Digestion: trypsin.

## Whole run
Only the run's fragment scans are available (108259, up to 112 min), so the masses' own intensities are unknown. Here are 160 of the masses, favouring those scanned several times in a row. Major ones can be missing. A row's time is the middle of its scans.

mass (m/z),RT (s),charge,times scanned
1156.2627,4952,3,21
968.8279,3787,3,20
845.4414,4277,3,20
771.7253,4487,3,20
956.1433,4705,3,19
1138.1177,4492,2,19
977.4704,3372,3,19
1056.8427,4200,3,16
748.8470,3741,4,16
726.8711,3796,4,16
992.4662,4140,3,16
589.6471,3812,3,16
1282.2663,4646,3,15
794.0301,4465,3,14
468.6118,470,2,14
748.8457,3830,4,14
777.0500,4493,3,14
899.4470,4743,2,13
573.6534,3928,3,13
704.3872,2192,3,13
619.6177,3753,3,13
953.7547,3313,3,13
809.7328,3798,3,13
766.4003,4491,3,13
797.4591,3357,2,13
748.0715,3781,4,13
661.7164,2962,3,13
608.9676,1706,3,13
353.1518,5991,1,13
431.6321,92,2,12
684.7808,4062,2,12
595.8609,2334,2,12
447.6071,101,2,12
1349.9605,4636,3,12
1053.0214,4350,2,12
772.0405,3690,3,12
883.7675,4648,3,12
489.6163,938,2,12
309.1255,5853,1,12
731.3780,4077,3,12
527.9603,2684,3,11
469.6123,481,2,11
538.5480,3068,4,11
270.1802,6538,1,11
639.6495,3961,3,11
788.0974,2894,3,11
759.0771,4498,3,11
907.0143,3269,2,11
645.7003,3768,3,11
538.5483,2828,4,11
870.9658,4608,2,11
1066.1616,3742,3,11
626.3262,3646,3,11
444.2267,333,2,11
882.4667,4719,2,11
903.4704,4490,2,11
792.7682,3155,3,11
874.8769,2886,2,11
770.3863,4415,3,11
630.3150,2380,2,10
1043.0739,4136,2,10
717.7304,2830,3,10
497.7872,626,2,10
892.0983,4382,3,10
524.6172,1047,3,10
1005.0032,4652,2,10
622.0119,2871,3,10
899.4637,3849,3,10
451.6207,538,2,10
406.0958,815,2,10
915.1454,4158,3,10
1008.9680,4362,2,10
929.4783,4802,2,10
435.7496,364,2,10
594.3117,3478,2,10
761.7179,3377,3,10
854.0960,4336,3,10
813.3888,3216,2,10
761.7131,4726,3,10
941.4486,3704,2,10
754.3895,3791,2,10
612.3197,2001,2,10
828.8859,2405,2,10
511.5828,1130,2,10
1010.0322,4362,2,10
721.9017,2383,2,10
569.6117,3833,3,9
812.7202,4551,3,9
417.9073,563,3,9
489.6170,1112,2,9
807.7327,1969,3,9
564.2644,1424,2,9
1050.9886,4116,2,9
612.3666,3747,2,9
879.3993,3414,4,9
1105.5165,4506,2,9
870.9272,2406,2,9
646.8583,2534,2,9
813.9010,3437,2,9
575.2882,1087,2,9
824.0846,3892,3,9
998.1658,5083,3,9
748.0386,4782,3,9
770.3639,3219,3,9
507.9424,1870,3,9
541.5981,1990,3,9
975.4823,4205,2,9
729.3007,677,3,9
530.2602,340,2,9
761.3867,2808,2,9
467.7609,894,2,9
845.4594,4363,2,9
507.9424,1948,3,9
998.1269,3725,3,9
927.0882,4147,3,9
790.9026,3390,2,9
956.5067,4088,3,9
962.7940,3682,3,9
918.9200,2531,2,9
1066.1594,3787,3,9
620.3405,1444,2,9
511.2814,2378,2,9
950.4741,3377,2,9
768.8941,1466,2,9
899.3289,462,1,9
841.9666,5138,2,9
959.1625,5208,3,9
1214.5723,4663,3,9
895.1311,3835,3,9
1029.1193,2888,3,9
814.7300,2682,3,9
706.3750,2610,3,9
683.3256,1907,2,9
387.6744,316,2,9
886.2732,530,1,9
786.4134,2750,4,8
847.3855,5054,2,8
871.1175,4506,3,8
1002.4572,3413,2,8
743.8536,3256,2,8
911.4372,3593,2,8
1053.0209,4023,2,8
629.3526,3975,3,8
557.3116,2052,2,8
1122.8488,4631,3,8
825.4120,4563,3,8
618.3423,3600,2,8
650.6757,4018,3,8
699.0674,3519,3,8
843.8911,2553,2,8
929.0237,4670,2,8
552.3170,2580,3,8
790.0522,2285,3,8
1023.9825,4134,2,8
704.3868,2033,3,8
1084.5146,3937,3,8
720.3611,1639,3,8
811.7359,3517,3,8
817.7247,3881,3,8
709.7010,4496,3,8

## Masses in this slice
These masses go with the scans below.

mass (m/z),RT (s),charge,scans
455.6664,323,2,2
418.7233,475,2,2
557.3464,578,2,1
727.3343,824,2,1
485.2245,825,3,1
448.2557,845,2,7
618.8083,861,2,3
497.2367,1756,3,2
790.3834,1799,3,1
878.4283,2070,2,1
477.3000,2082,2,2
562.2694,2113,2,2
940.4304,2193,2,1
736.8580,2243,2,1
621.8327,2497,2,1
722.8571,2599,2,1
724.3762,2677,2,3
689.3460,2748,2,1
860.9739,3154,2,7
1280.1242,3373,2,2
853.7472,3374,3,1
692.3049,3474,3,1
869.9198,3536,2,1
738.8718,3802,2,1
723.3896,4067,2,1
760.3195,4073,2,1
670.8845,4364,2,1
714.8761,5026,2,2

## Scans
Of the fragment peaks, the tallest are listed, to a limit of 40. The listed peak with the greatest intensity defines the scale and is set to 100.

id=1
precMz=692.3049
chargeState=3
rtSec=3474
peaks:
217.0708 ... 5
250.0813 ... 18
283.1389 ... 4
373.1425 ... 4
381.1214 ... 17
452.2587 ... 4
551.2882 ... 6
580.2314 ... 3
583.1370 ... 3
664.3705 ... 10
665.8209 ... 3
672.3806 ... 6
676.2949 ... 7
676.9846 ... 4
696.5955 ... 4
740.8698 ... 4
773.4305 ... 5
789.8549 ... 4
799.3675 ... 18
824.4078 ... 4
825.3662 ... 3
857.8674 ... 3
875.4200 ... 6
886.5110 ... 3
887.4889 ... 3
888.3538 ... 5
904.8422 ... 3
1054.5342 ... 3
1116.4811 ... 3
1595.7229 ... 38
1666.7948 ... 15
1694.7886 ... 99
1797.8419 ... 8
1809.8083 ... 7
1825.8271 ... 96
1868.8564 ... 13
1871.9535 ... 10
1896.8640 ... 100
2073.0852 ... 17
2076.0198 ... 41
Assignments: 250.08 [y2 +AC(cam)] | 381.12 [y3 +M] | 551.29 [b6] | 664.37 [b7 +L] | 824.41 [b8 +C(cam)] | 1595.72 [b15] | 1694.79 [b16 +V] | 1825.83 [b17 +M] | 1896.86 [b18 +A] | 857.87 [y15-H2O²⁺] | 1666.79 [a16] | 1797.84 [a17]
Likeliest peptide: ALASHALC(cam)IFGDHSDVMAC(cam)
Probability: 40%

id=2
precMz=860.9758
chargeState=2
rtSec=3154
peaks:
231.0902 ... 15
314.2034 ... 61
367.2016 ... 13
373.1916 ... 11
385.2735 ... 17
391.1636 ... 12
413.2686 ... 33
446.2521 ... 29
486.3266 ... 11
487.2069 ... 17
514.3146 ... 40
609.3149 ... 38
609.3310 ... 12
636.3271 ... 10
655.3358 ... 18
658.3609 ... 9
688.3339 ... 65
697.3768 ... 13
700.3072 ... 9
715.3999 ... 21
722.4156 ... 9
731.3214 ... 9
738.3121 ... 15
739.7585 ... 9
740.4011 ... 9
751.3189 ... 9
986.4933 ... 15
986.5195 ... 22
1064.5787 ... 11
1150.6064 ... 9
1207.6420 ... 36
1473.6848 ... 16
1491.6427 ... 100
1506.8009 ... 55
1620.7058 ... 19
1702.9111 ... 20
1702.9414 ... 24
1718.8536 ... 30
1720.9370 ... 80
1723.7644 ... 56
Assignments: 446.25 [y4] | 609.33 [y5 +Y] | 722.42 [y6 +I] | 1150.61 [y11] | 1207.64 [y12 +G] | 1506.80 [y15 +VVT] | 314.20 [b3 +TIV] | 413.27 [b4 +V] | 514.31 [b5 +T] | 658.36 [b7 +GS] | 715.40 [b8 +G] | 697.38 [b8-H2O] | 486.33 [a5] | 1720.94 [parent]
Likeliest peptide: TIVVTGSGNVAIYAVEK
Probability: 99%

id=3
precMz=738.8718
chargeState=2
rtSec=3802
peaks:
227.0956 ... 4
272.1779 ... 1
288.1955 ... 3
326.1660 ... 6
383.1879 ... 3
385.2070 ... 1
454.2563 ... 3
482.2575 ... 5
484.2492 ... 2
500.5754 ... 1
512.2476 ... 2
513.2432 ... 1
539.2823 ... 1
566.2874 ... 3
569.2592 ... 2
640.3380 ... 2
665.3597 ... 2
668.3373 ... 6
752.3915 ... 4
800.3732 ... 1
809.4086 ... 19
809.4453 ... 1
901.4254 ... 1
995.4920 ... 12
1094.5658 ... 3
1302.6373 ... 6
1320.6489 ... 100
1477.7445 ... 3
Assignments: 566.29 [y4] | 665.36 [y5 +V] | 752.39 [y6 +S] | 809.41 [y7 +G] | 995.49 [y8 +W] | 1094.57 [y9 +V] | 1320.65 [y11 +PE] | 383.19 [b4] | 482.26 [b5 +V] | 668.34 [b6 +W] | 1302.64 [b12] | 640.34 [a6] | 512.25 [int PEVW]
Likeliest peptide: GVPEVWGSVYDIR
Probability: 70%
Alternatives: GVPEVWGSIYDVR, 25%
More than one sequence is compatible with the scan.

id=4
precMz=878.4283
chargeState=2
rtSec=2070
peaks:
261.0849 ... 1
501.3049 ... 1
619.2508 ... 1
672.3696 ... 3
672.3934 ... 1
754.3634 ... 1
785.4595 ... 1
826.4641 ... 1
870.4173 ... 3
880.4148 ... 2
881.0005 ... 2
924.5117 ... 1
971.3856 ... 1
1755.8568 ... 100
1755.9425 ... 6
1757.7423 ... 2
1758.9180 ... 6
Assignments: 501.30 [y4] | 672.37 [y6 +GN] | 785.46 [y7 +L] | 619.25 [b5] | 1755.86 [parent]
Likeliest peptide: C(cam)VMEVSQHLGNNIVR
Probability: 90%

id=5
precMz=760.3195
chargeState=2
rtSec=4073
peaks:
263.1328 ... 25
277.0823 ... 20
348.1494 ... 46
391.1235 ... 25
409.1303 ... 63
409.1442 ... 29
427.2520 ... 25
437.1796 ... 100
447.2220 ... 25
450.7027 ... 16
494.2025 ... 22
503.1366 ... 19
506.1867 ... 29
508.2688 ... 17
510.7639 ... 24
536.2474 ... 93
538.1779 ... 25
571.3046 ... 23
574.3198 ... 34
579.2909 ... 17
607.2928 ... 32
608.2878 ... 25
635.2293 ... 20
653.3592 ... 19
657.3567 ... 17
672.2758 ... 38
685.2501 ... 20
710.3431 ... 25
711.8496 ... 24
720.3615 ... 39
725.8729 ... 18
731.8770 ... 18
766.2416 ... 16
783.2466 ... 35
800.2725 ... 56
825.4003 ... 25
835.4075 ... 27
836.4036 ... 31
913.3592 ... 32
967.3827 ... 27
Assignments: 409.14 [y3 +NEM(ox)] | 538.18 [y4 +E] | 685.25 [y5 +F] | 800.27 [y6 +D] | 913.36 [y7 +L] | 437.18 [b3 +LC(cam)Y] | 536.25 [b4 +V] | 607.29 [b5 +A] | 720.36 [b6 +L] | 835.41 [b7 +D] | 277.08 [y2-H2O] | 391.12 [y3-H2O] | 783.25 [y6-NH3] | 967.38 [y8-NH3] | 579.29 [a5] | 447.22 [int ALDF] | 494.20 [int C(cam)YVA] | 506.19 [int DFEN]
Likeliest peptide: LC(cam)YVALDFENEM(ox)
Probability: 99%

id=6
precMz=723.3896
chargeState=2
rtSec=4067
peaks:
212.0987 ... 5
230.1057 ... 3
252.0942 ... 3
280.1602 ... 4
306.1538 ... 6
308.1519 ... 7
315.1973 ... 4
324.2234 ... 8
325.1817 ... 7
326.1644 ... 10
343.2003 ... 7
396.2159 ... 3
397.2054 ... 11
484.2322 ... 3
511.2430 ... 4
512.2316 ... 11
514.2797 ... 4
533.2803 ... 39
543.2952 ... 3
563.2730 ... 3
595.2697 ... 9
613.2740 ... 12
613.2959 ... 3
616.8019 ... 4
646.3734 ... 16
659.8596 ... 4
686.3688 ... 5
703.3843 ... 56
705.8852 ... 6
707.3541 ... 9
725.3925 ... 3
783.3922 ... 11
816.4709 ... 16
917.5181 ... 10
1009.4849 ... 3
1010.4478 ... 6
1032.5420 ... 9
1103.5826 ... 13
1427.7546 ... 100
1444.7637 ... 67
Assignments: 306.15 [y2 +MR] | 533.28 [y5 +GGI] | 646.37 [y6 +I] | 703.38 [y7 +G] | 816.47 [y8 +L] | 917.52 [y9 +T] | 1032.54 [y10 +D] | 1103.58 [y11 +A] | 343.20 [b3 +QTI] | 686.37 [y7-NH3] | 543.30 [y11-H2O²⁺] | 212.10 [b2-H2O] | 325.18 [b3-H2O] | 326.16 [b3-NH3] | 396.22 [b4-H2O] | 397.21 [b4-NH3] | 511.24 [b5-H2O] | 512.23 [b5-NH3] | 613.27 [b6-NH3] | 725.39 [b7-H2O] | 783.39 [b8-NH3] | 315.20 [a3]
Likeliest peptide: QTIADTLGIGGIMR
Probability: 99%

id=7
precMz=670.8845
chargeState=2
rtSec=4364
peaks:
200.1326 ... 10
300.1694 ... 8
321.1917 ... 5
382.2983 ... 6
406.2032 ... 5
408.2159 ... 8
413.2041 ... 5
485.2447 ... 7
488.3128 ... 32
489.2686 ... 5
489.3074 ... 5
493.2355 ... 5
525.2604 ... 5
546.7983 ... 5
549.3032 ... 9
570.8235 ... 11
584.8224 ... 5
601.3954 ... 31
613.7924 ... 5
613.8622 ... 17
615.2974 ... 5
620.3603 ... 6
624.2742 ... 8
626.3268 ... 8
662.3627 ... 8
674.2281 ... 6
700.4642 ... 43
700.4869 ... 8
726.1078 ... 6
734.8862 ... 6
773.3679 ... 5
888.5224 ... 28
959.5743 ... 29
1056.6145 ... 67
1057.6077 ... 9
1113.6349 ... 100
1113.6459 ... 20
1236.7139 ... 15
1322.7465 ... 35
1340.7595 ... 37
Assignments: 488.31 [y4] | 601.40 [y5 +I] | 700.46 [y6 +V] | 888.52 [y8 +GM] | 959.57 [y9 +A] | 1056.61 [y10 +P] | 1113.65 [y11 +G] | 613.86 [y12²⁺ +I] | 493.24 [b6-NH3] | 624.27 [b7-NH3] | 662.36 [parent-NH3²⁺] | 1340.76 [parent]
Likeliest peptide: NIGPAGMVISIIR
Probability: 99%

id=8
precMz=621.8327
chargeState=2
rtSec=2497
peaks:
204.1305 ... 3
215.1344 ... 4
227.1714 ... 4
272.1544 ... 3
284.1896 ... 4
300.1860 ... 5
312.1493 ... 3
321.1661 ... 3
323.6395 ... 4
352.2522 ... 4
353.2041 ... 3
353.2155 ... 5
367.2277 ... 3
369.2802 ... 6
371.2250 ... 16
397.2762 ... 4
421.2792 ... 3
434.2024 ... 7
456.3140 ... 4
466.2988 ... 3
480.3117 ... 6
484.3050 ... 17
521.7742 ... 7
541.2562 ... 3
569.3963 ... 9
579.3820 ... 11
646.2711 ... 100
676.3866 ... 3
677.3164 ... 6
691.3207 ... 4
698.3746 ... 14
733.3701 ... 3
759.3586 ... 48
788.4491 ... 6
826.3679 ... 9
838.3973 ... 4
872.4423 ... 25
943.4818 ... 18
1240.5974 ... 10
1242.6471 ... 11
Assignments: 434.20 [y4] | 646.27 [y6 +PD] | 323.64 [y6²⁺] | 759.36 [y7 +L] | 872.44 [y8 +L] | 943.48 [y9 +A] | 521.77 [y10²⁺ +V] | 300.19 [b3 +TVV] | 371.23 [b4 +A] | 484.31 [b5 +L] | 353.22 [b4-H2O] | 466.30 [b5-H2O] | 579.38 [b6-H2O] | 456.31 [a5] | 1242.65 [parent] | 227.17 [int LL] | 397.28 [int VALL]
Likeliest peptide: TVVALLPDSGDR
Probability: 99%

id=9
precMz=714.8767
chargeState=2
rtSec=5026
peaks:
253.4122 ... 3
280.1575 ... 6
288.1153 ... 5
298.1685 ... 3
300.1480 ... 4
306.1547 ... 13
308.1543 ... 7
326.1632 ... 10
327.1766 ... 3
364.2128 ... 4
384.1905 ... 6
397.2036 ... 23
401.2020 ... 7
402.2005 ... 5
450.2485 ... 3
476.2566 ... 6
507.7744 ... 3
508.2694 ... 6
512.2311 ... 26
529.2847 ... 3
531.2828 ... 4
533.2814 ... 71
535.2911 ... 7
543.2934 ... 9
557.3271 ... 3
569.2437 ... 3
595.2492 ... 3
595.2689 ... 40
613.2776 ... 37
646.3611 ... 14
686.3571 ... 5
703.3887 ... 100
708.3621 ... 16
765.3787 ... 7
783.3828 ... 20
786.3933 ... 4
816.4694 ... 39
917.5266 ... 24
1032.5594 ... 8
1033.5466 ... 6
Relative to scan 6, this peptide measures about 17.03 Da lighter. Shared peaks include that scan's y2, y5, y6, y7, y8, y9 and y10.
Assignments: 306.15 [y2 +MR] | 476.26 [y4 +GI] | 533.28 [y5 +G] | 646.36 [y6 +I] | 703.39 [y7 +G] | 816.47 [y8 +L] | 917.53 [y9 +T] | 1032.56 [y10 +D] | 326.16 [b3 +(pyro)-QTI] | 397.20 [b4 +A] | 512.23 [b5 +D] | 613.28 [b6 +T] | 783.38 [b8 +LG] | 686.36 [y7-NH3] | 450.25 [y9-H2O²⁺] | 507.77 [y10-H2O²⁺] | 508.27 [y10-NH3²⁺] | 543.29 [y11-H2O²⁺] | 308.15 [b3-H2O] | 595.27 [b6-H2O] | 708.36 [b7-H2O] | 765.38 [b8-H2O] | 298.17 [a3] | 288.12 [int ADT] | 401.20 [int TIAD]
Likeliest peptide: (pyro)-QTIADTLGIGGIMR
Probability: 99%

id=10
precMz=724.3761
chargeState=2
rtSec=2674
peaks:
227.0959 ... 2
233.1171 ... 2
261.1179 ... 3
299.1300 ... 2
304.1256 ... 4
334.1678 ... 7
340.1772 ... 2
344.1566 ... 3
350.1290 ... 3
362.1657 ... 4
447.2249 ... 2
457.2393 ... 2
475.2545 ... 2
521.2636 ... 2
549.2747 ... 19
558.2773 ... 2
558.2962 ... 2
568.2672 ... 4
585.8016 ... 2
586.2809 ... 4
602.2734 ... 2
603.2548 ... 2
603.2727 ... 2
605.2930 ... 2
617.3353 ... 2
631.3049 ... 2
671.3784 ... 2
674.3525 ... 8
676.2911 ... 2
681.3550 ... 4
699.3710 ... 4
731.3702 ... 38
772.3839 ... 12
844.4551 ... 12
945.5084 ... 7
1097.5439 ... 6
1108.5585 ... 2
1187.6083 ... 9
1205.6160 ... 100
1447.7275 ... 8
Assignments: 447.22 [y4] | 617.34 [y6 +GI] | 674.35 [y7 +G] | 731.37 [y8 +G] | 844.46 [y9 +I] | 945.51 [y10 +T] | 1108.56 [y11 +Y] | 1205.62 [y12 +P] | 340.18 [b3 +ELP] | 1187.61 [y12-H2O] | 586.28 [b5-H2O] | 699.37 [b6-H2O] | 344.16 [int PYT-H2O] | 362.17 [int PYT]
Likeliest peptide: ELPYTIGGGIGQSR
Probability: 99%
Likely also present: EGYPEVGLYYEK [z=2] - 350.13 [b3] | 602.27 [y4] | 772.38 [y6] | 1097.54 [y9]

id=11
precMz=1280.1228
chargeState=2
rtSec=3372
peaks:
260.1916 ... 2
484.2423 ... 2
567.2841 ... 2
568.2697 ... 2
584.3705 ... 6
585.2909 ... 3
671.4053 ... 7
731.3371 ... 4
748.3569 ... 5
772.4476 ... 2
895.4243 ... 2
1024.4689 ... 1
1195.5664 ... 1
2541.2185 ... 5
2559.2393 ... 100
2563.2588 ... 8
Assignments: 260.19 [y2 +LK] | 584.37 [y5 +PQV] | 671.41 [y6 +S] | 772.45 [y7 +T] | 484.24 [b5] | 585.29 [b6 +T] | 748.36 [b7 +Y] | 895.42 [b8 +F] | 1024.47 [b9 +E] | 567.28 [b6-H2O] | 568.27 [b6-NH3] | 731.34 [b7-NH3]
Likeliest peptide: VAAQNTYFENSGAFTGETSPQVLK
Probability: 90%

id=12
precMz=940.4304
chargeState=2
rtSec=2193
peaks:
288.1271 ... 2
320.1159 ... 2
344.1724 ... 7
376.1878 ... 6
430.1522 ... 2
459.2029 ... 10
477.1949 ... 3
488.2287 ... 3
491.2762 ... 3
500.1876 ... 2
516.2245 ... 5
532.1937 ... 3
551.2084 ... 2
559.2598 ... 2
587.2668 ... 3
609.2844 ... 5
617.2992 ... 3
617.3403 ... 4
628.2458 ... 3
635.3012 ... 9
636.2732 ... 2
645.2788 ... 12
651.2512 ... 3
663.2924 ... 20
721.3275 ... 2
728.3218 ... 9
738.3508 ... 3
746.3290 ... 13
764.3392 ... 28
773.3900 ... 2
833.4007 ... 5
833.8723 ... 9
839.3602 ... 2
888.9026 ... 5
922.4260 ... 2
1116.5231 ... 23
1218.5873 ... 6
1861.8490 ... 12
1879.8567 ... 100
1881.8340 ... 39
Assignments: 376.19 [y3 +NSR] | 833.40 [y7] | 1116.52 [y10 +PAD] | 609.28 [y11²⁺ +T] | 459.20 [b4] | 516.22 [b5 +G] | 663.29 [b6 +F] | 764.34 [b7 +T] | 645.28 [b6-H2O] | 746.33 [b7-H2O] | 488.23 [a5] | 635.30 [a6] | 1879.86 [parent]
Likeliest peptide: TIEDGFTPADESQINSR
Probability: 90%

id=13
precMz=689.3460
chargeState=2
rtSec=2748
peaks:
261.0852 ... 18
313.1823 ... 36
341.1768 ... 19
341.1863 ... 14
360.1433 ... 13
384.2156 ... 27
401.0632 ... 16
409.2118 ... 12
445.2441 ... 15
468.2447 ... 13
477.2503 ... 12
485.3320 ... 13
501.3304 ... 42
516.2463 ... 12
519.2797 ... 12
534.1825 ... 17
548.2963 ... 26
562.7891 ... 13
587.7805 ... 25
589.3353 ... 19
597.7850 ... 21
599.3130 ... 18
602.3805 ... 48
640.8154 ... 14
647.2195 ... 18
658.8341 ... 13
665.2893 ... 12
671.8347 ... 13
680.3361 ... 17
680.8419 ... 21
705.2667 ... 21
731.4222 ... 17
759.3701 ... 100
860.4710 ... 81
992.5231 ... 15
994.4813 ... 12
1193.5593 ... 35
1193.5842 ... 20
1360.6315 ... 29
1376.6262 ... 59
Assignments: 501.33 [y4] | 602.38 [y5 +T] | 731.42 [y6 +E] | 860.47 [y7 +E] | 1193.58 [y10 +SDM] | 680.34 [parent-H2O²⁺] | 680.84 [parent-NH3²⁺]
Likeliest peptide: ALSDMEETQLLK
Probability: 90%

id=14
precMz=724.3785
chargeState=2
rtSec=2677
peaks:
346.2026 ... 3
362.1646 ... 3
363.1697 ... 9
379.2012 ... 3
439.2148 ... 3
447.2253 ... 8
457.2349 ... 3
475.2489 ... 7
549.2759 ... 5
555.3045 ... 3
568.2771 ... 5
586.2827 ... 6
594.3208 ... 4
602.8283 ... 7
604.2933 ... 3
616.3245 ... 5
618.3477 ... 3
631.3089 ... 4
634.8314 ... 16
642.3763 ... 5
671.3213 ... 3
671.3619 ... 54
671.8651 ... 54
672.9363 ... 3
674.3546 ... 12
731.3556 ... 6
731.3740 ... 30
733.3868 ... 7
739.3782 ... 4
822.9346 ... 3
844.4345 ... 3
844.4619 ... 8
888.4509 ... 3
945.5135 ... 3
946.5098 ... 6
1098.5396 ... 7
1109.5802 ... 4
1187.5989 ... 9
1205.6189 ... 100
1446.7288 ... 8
The same precursor as scan 10 and at about the same time. Shared peaks include scan 10's y4, y7, y8, y9, y10 and y12.
Assignments: 447.23 [y4] | 674.35 [y7 +GGI] | 731.37 [y8 +G] | 844.46 [y9 +I] | 945.51 [y10 +T] | 1205.62 [y12 +PY] | 604.29 [b5] | 888.45 [b9] | 1187.60 [y12-H2O] | 586.28 [b5-H2O] | 475.25 [int LPYT]
Likeliest peptide: ELPYTIGGGIGQSR
Probability: 99%

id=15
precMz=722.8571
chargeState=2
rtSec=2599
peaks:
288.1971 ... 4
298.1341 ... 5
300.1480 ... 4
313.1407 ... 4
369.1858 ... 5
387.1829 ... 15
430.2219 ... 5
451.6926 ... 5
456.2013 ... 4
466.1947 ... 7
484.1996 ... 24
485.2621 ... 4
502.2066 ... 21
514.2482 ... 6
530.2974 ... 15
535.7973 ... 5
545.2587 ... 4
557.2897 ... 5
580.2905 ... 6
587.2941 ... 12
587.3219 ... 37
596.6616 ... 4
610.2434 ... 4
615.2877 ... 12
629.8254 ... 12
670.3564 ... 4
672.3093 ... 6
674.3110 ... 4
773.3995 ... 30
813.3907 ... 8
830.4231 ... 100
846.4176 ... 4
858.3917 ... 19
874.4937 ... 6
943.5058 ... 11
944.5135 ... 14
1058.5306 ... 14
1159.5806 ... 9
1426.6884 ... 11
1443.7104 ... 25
Assignments: 288.20 [y2 +IR] | 530.30 [y4 +NQ] | 587.32 [y5 +G] | 773.40 [y6 +W] | 830.42 [y7 +G] | 943.51 [y8 +I] | 1058.53 [y9 +D] | 1159.58 [y10 +T] | 580.29 [y10²⁺] | 629.83 [y11²⁺ +V] | 387.18 [b4] | 502.21 [b5 +D] | 615.29 [b6 +I] | 672.31 [b7 +G] | 858.39 [b8 +W] | 813.39 [y7-NH3] | 484.20 [b5-H2O] | 587.29 [a6]
Likeliest peptide: GEVTDIGWGNQIR
Probability: 99%

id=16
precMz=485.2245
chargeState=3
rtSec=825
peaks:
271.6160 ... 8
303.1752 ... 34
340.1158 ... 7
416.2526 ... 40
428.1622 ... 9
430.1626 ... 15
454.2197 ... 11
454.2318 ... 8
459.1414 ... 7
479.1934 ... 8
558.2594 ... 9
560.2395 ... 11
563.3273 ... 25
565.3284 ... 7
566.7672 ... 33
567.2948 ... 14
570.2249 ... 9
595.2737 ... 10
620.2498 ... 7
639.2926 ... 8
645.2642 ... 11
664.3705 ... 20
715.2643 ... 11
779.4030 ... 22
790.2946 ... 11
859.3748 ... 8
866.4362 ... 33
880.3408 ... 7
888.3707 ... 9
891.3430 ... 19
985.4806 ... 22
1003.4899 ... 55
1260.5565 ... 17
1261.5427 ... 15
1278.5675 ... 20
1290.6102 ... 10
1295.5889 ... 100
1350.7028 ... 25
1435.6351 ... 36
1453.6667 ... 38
Assignments: 303.18 [y2 +QR] | 416.25 [y3 +I] | 563.33 [y4 +F] | 664.37 [y5 +T] | 779.40 [y6 +D] | 866.44 [y7 +S] | 1003.49 [y8 +H] | 566.77 [y9²⁺ +E] | 1295.59 [y10 +Y] | 790.29 [b7] | 891.34 [b8 +T] | 985.48 [y8-H2O] | 558.26 [y9-NH3²⁺] | 1278.57 [y10-NH3] | 639.29 [y10-H2O²⁺] | 570.22 [b5-H2O] | 1261.54 [b11-H2O] | 1453.67 [parent]
Likeliest peptide: GTYEHSDTFIQR
Probability: 99%

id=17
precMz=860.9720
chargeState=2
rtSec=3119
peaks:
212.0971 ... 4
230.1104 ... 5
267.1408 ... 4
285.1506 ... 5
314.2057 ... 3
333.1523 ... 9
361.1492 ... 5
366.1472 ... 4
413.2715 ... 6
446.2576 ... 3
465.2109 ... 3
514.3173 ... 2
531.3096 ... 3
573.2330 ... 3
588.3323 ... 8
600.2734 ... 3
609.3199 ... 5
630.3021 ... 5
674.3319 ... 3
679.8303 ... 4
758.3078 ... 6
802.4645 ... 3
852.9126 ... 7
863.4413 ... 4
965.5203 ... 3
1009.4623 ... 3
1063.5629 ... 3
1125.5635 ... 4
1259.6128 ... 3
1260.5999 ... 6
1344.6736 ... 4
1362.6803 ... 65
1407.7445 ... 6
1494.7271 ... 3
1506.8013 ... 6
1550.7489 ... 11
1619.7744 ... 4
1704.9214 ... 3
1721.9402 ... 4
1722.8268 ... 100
Same precursor as scan 2. The peaks in common include scan 2's b3, b4, b5, y4, y5 and y15.
Assignments: 446.26 [y4] | 609.32 [y5 +Y] | 1063.56 [y10] | 1407.74 [y14] | 1506.80 [y15 +V] | 314.21 [b3 +TIV] | 413.27 [b4 +V] | 514.32 [b5 +T]
Likeliest peptide: TIVVTGSGNVAIYAVEK
Probability: 90%
Likely also present: ATGMPDGQYTLGGLDVK [z=2] - 230.11 [b3] | 361.15 [b4] | 531.31 [y5] | 573.23 [b6] | 588.33 [y6] | 758.31 [b8] | 802.46 [y8] | 965.52 [y9] | 1362.68 [y13]

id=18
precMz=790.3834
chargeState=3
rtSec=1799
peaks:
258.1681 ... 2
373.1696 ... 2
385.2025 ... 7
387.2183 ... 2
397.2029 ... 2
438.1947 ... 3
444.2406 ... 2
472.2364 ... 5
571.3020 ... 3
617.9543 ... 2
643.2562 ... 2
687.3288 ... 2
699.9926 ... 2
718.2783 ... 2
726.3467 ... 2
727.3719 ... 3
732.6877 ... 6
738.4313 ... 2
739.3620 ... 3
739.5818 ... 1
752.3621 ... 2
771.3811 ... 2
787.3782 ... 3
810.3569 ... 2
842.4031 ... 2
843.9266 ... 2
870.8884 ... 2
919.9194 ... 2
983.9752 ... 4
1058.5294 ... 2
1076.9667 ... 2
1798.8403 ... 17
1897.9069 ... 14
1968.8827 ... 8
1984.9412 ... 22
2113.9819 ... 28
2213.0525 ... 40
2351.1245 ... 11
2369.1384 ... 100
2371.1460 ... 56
Assignments: 727.37 [y12²⁺] | 842.40 [y14²⁺ +TE] | 1798.84 [y15 +D] | 1897.91 [y16 +V] | 1984.94 [y17 +S] | 2113.98 [y18 +E] | 2213.05 [y19 +V] | 771.38 [y20³⁺ +V] | 385.20 [b4] | 472.24 [b5 +S] | 571.30 [b6 +V] | 787.38 [b8 +DT] | 983.98 [y17-H2O²⁺] | 444.24 [a5] | 2369.14 [parent]
Likeliest peptide: GVVESVDTEGEKPYFQKDDVK
Probability: 90%

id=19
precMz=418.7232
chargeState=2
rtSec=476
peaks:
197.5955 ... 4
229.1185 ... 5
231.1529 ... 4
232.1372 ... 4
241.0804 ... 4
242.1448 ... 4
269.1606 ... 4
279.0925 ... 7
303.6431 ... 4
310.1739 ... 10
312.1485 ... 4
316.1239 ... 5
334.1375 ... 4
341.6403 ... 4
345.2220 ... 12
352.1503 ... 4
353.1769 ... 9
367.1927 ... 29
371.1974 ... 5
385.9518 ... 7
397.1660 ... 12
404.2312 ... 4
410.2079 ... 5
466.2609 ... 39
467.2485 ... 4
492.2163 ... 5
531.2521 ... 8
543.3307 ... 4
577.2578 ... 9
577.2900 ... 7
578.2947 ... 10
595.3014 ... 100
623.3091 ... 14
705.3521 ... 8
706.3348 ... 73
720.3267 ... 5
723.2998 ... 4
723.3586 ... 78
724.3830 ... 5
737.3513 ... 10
Assignments: 310.17 [y2 +YK] | 367.19 [y3 +G] | 466.26 [y4 +V] | 595.30 [y5 +E] | 723.36 [y6 +Q] | 242.14 [b2 +LQ] | 577.29 [y5-H2O] | 705.35 [y6-H2O] | 706.33 [y6-NH3] | 353.18 [b3-H2O] | 410.21 [parent-NH3²⁺]
Likeliest peptide: LQEVGYK
Probability: 95%

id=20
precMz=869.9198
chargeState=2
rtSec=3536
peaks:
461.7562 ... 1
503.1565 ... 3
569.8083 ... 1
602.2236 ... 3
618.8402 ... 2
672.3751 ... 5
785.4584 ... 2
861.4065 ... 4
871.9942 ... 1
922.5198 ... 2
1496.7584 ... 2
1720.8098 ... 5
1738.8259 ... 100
Assignments: 672.38 [y6] | 785.46 [y7 +L] | 922.52 [y8 +H] | 461.76 [y8²⁺] | 618.84 [y11²⁺ +VSQ] | 1496.76 [y13 +ME] | 503.16 [b4] | 602.22 [b5 +V] | 861.41 [parent-NH3²⁺] | 1738.83 [parent]
Likeliest peptide: C(pyrocam)VMEVSQHLGNNIVR
Probability: 40%

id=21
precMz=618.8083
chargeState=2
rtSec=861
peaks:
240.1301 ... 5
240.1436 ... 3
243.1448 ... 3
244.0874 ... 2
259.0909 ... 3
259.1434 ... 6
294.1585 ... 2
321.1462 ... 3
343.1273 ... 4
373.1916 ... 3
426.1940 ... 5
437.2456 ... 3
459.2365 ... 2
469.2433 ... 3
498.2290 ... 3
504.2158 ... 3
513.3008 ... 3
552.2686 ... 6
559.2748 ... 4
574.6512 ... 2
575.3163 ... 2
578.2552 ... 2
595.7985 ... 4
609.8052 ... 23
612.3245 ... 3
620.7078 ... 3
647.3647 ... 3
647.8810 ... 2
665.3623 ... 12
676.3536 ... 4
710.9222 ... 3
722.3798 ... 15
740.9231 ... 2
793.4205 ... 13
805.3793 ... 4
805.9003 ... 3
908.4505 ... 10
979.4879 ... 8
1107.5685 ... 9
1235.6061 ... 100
Assignments: 437.25 [y3 +VYR] | 552.27 [y4 +D] | 665.36 [y5 +L] | 722.38 [y6 +G] | 793.42 [y7 +A] | 908.45 [y8 +D] | 979.49 [y9 +A] | 1107.57 [y10 +K] | 240.13 [b2-H2O] | 426.19 [b4-H2O] | 498.23 [b5-NH3] | 609.81 [parent-H2O²⁺]
Likeliest peptide: EKADAGLDVYR
Probability: 99%

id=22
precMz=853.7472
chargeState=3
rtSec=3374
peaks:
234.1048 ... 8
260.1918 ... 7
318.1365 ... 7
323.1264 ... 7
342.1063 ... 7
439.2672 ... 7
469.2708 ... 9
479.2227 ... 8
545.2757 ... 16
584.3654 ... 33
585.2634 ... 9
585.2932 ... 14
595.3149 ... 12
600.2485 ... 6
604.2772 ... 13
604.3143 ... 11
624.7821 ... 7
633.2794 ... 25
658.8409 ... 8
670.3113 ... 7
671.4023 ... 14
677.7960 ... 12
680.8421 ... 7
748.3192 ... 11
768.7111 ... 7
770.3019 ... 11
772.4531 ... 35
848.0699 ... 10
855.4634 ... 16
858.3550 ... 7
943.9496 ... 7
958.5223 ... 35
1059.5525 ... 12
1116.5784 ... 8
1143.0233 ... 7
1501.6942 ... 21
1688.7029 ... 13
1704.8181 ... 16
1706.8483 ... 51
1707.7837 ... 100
Same neutral mass as scan 11, at another charge and at about the same time. Shared peaks include that scan's b6, y2, y5, y6 and y7.
Assignments: 260.19 [y2 +LK] | 584.37 [y5 +PQV] | 671.40 [y6 +S] | 772.45 [y7 +T] | 958.52 [y9 +GE] | 1059.55 [y10 +T] | 585.29 [b6] | 595.31 [y11-NH3²⁺] | 658.84 [y13-H2O²⁺] | 848.07 [parent-NH3³⁺]
Likeliest peptide: VAAQNTYFENSGAFTGETSPQVLK
Probability: 90%

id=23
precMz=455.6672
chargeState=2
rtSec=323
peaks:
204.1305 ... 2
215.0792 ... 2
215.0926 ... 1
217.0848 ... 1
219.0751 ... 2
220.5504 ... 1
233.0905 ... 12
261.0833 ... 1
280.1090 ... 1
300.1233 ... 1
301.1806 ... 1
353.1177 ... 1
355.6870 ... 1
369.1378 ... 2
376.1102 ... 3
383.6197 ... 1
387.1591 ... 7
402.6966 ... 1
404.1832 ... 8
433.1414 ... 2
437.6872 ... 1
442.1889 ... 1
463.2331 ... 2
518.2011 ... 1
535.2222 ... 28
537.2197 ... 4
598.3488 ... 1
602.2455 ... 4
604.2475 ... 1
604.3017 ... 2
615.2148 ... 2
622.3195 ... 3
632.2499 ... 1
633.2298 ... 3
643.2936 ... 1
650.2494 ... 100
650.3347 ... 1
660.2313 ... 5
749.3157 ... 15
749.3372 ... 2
Assignments: none
Likeliest peptide: no peptide assigned

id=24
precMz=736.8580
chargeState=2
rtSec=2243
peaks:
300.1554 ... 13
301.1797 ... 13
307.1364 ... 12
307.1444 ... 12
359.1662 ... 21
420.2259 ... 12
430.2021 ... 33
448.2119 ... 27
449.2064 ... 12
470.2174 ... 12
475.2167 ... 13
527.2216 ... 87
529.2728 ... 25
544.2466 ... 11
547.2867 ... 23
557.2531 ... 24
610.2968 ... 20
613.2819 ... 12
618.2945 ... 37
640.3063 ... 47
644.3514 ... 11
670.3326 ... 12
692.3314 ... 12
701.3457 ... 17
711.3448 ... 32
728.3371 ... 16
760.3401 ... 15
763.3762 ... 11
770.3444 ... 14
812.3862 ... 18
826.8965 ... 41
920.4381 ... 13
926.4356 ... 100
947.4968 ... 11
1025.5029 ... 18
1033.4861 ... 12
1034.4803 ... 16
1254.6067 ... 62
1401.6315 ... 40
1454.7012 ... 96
Assignments: 307.14 [y2 +C(cam)K] | 527.22 [y4 +GY] | 640.31 [y5 +I] | 711.34 [y6 +A] | 812.39 [y7 +T] | 926.44 [y8 +N] | 1025.50 [y9 +V] | 1254.61 [y12 +TGA] | 701.35 [y13²⁺ +F] | 448.21 [b5] | 547.29 [b6 +V] | 692.33 [y13-H2O²⁺] | 359.17 [b4-H2O] | 430.20 [b5-H2O] | 529.27 [b6-H2O] | 728.34 [parent-NH3²⁺]
Likeliest peptide: AFTGAVNTAIGYC(cam)K
Probability: 99%

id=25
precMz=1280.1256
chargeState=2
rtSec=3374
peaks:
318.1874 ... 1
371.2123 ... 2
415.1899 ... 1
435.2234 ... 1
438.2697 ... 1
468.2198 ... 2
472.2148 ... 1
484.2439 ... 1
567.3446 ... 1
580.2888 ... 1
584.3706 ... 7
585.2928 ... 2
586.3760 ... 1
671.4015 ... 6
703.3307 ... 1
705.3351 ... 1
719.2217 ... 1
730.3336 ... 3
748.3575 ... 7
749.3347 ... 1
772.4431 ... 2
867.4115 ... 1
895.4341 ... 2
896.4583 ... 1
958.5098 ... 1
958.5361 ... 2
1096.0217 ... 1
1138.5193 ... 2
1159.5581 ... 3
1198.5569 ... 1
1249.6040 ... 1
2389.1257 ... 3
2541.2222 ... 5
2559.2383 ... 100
Same precursor as scan 11 and at about the same time. The peaks in common include scan 11's b5, b6, b7, b8, y5, y6 and y7.
Assignments: 584.37 [y5] | 671.40 [y6 +S] | 772.44 [y7 +T] | 958.51 [y9 +GE] | 1159.56 [y21²⁺] | 2389.13 [y22 +A] | 484.24 [b5] | 585.29 [b6 +T] | 748.36 [b7 +Y] | 895.43 [b8 +F] | 1138.52 [b10 +EN] | 567.34 [y5-NH3] | 730.33 [b7-H2O] | 415.19 [int AQNT] | 438.27 [int PQVL]
Likeliest peptide: VAAQNTYFENSGAFTGETSPQVLK
Probability: 90%

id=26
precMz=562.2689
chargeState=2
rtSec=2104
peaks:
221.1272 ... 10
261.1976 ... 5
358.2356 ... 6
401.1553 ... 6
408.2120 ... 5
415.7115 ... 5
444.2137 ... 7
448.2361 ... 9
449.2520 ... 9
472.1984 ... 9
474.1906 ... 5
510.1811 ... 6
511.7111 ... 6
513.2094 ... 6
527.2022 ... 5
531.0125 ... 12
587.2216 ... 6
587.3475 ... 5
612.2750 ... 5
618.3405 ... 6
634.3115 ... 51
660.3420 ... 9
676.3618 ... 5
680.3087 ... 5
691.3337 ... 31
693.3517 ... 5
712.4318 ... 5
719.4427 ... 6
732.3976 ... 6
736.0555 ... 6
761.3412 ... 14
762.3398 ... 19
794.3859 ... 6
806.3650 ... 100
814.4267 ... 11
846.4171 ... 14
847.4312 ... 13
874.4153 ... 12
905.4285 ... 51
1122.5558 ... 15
Assignments: 448.24 [y4] | 634.31 [y5 +W] | 691.33 [y6 +G] | 806.37 [y7 +D] | 905.43 [y8 +V] | 444.21 [y8-H2O²⁺]
Likeliest peptide: AFVDGWATEK
Probability: 99%

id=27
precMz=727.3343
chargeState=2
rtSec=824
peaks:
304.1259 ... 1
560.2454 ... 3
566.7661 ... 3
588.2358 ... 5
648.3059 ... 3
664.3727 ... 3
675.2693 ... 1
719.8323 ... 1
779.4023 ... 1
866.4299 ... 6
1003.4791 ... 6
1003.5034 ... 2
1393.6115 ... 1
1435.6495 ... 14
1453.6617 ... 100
The same neutral mass as scan 16, at another charge and at about the same time. Recurring here: that scan's y5, y6, y7, y8 and y9²⁺.
Assignments: 664.37 [y5] | 779.40 [y6 +D] | 866.43 [y7 +S] | 1003.50 [y8 +H] | 566.77 [y9²⁺ +E] | 648.31 [y10²⁺ +Y] | 588.24 [b5] | 675.27 [b6 +S] | 304.13 [b3-H2O] | 560.25 [a5] | 1453.66 [parent]
Likeliest peptide: GTYEHSDTFIQR
Probability: 99%

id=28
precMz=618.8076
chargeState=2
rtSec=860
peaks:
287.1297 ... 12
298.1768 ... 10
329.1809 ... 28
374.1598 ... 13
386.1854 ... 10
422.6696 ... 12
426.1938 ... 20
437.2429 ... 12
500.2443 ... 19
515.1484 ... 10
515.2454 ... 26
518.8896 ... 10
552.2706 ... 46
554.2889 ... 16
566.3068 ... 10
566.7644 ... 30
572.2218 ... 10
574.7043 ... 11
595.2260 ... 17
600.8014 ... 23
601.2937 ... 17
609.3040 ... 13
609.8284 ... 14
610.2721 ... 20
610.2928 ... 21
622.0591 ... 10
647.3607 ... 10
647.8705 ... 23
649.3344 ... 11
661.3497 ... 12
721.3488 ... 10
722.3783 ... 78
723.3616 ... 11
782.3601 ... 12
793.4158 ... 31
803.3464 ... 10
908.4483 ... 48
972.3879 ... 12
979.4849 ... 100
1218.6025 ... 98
Same precursor as scan 21 and at about the same time. Shared peaks include scan 21's y3, y4, y6, y7, y8 and y9.
Assignments: 437.24 [y3 +VYR] | 552.27 [y4 +D] | 722.38 [y6 +GL] | 793.42 [y7 +A] | 908.45 [y8 +D] | 979.48 [y9 +A] | 554.29 [y10²⁺ +K] | 329.18 [b3 +EKA] | 515.25 [b5 +DA] | 647.36 [y5-H2O] | 426.19 [b4-H2O] | 782.36 [b8-H2O] | 610.29 [parent-NH3²⁺]
Likeliest peptide: EKADAGLDVYR
Probability: 99%

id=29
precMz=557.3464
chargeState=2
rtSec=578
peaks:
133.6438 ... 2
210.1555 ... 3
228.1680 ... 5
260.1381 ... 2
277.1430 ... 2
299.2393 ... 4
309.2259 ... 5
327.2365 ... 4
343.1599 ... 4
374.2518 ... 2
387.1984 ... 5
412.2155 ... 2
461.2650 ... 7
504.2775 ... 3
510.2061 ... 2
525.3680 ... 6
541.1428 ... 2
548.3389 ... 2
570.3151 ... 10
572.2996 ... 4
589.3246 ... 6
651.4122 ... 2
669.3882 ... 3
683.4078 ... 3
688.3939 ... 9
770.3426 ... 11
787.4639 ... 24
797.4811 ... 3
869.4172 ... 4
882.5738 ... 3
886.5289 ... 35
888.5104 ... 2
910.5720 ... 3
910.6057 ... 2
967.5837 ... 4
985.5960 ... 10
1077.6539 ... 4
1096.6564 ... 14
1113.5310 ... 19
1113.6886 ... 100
Assignments: 461.27 [y5] | 589.32 [y6 +Q] | 688.39 [y7 +V] | 787.46 [y8 +V] | 886.53 [y9 +V] | 985.60 [y10 +V] | 228.17 [b2 +KV] | 327.24 [b3 +V] | 525.37 [b5 +VV] | 797.48 [b8 +QSG] | 910.57 [b9 +I] | 967.58 [b10 +G] | 572.30 [y6-NH3] | 210.16 [b2-H2O] | 309.23 [b3-H2O] | 299.24 [a3] | 882.57 [a9] | 548.34 [parent-H2O²⁺] | 1113.69 [parent]
Likeliest peptide: KVVVVQSGIGK
Probability: 99%

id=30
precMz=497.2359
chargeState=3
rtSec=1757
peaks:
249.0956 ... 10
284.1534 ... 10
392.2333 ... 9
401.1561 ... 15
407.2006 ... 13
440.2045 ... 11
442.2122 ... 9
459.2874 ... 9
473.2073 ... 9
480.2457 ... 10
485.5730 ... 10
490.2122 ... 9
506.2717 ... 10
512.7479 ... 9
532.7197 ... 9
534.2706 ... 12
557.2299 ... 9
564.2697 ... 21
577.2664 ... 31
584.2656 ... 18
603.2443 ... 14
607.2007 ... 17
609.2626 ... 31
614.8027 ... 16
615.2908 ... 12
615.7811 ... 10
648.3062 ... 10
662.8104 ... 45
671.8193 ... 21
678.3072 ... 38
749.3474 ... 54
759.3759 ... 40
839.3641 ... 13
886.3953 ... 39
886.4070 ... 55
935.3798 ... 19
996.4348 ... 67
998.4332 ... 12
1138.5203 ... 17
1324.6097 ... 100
Assignments: 506.27 [y4] | 678.31 [y6 +GD] | 749.35 [y7 +A] | 886.41 [y8 +H] | 564.27 [y10²⁺ +LQ] | 614.80 [y11²⁺ +T] | 671.82 [y12²⁺ +N] | 1324.61 [y12-H2O] | 662.81 [y12-H2O²⁺]
Likeliest peptide: FNTLQHAGDDLMK
Probability: 99%

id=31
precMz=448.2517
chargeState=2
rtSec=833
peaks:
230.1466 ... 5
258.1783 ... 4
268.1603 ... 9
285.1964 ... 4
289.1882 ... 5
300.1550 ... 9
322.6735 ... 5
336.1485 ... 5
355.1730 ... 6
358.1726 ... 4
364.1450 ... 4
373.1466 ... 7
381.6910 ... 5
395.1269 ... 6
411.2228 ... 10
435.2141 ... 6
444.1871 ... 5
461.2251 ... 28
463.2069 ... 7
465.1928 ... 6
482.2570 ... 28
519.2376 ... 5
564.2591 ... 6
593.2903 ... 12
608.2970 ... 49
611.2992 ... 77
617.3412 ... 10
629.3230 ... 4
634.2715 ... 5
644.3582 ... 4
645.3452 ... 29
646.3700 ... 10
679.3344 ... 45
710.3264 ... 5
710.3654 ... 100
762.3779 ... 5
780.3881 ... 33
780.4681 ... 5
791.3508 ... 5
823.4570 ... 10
Assignments: 411.22 [y3 +YTK] | 482.26 [y4 +A] | 611.30 [y5 +E] | 710.37 [y6 +V] | 823.46 [y7 +L] | 230.15 [y2-H2O] | 593.29 [y5-H2O] | 629.32 [b6-H2O] | 300.16 [int VEA] | 364.15 [int EAY] | 465.19 [int EAYT]
Likeliest peptide: ALVEAYTK with an M+1 precursor
Probability: 99%

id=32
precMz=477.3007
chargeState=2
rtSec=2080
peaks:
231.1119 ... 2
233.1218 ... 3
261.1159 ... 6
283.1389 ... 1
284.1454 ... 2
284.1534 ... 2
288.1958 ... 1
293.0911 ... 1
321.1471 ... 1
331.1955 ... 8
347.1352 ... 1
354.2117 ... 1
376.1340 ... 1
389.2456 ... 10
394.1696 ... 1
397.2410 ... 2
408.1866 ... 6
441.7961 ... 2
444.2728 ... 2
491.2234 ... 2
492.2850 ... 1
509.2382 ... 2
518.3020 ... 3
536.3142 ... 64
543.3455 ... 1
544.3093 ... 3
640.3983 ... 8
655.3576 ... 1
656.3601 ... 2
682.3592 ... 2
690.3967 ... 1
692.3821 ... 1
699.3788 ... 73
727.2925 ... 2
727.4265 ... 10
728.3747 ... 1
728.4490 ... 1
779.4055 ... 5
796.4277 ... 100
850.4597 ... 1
Assignments: 331.20 [y3 +PSK] | 543.35 [y5 +VI] | 640.40 [y6 +P] | 727.43 [y7 +S]
Likeliest peptide: LLSPVIPSK
Probability: 70%

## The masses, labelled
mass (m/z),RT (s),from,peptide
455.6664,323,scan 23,not assigned
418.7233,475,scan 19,LQEVGYK
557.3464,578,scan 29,KVVVVQSGIGK
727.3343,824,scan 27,GTYEHSDTFIQR
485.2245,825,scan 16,GTYEHSDTFIQR
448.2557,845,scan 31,ALVEAYTK with an M+1 precursor
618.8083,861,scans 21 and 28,EKADAGLDVYR
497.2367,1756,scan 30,FNTLQHAGDDLMK
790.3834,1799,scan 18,GVVESVDTEGEKPYFQKDDVK
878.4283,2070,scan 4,C(cam)VMEVSQHLGNNIVR
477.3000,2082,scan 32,LLSPVIPSK (uncertain)
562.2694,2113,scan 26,AFVDGWATEK
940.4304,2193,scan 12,TIEDGFTPADESQINSR
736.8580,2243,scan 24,AFTGAVNTAIGYC(cam)K
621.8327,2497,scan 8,TVVALLPDSGDR
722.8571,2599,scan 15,GEVTDIGWGNQIR
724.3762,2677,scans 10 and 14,ELPYTIGGGIGQSR
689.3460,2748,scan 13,ALSDMEETQLLK
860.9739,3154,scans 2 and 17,TIVVTGSGNVAIYAVEK
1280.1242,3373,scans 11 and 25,VAAQNTYFENSGAFTGETSPQVLK
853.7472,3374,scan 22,VAAQNTYFENSGAFTGETSPQVLK
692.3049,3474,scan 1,ALASHALC(cam)IFGDHSDVMAC(cam) (only a guess)
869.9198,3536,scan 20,C(pyrocam)VMEVSQHLGNNIVR (only a guess)
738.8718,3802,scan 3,GVPEVWGSVYDIR (uncertain)
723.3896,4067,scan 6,QTIADTLGIGGIMR
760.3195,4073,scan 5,LC(cam)YVALDFENEM(ox)
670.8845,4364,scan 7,NIGPAGMVISIIR
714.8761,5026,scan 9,(pyro)-QTIADTLGIGGIMR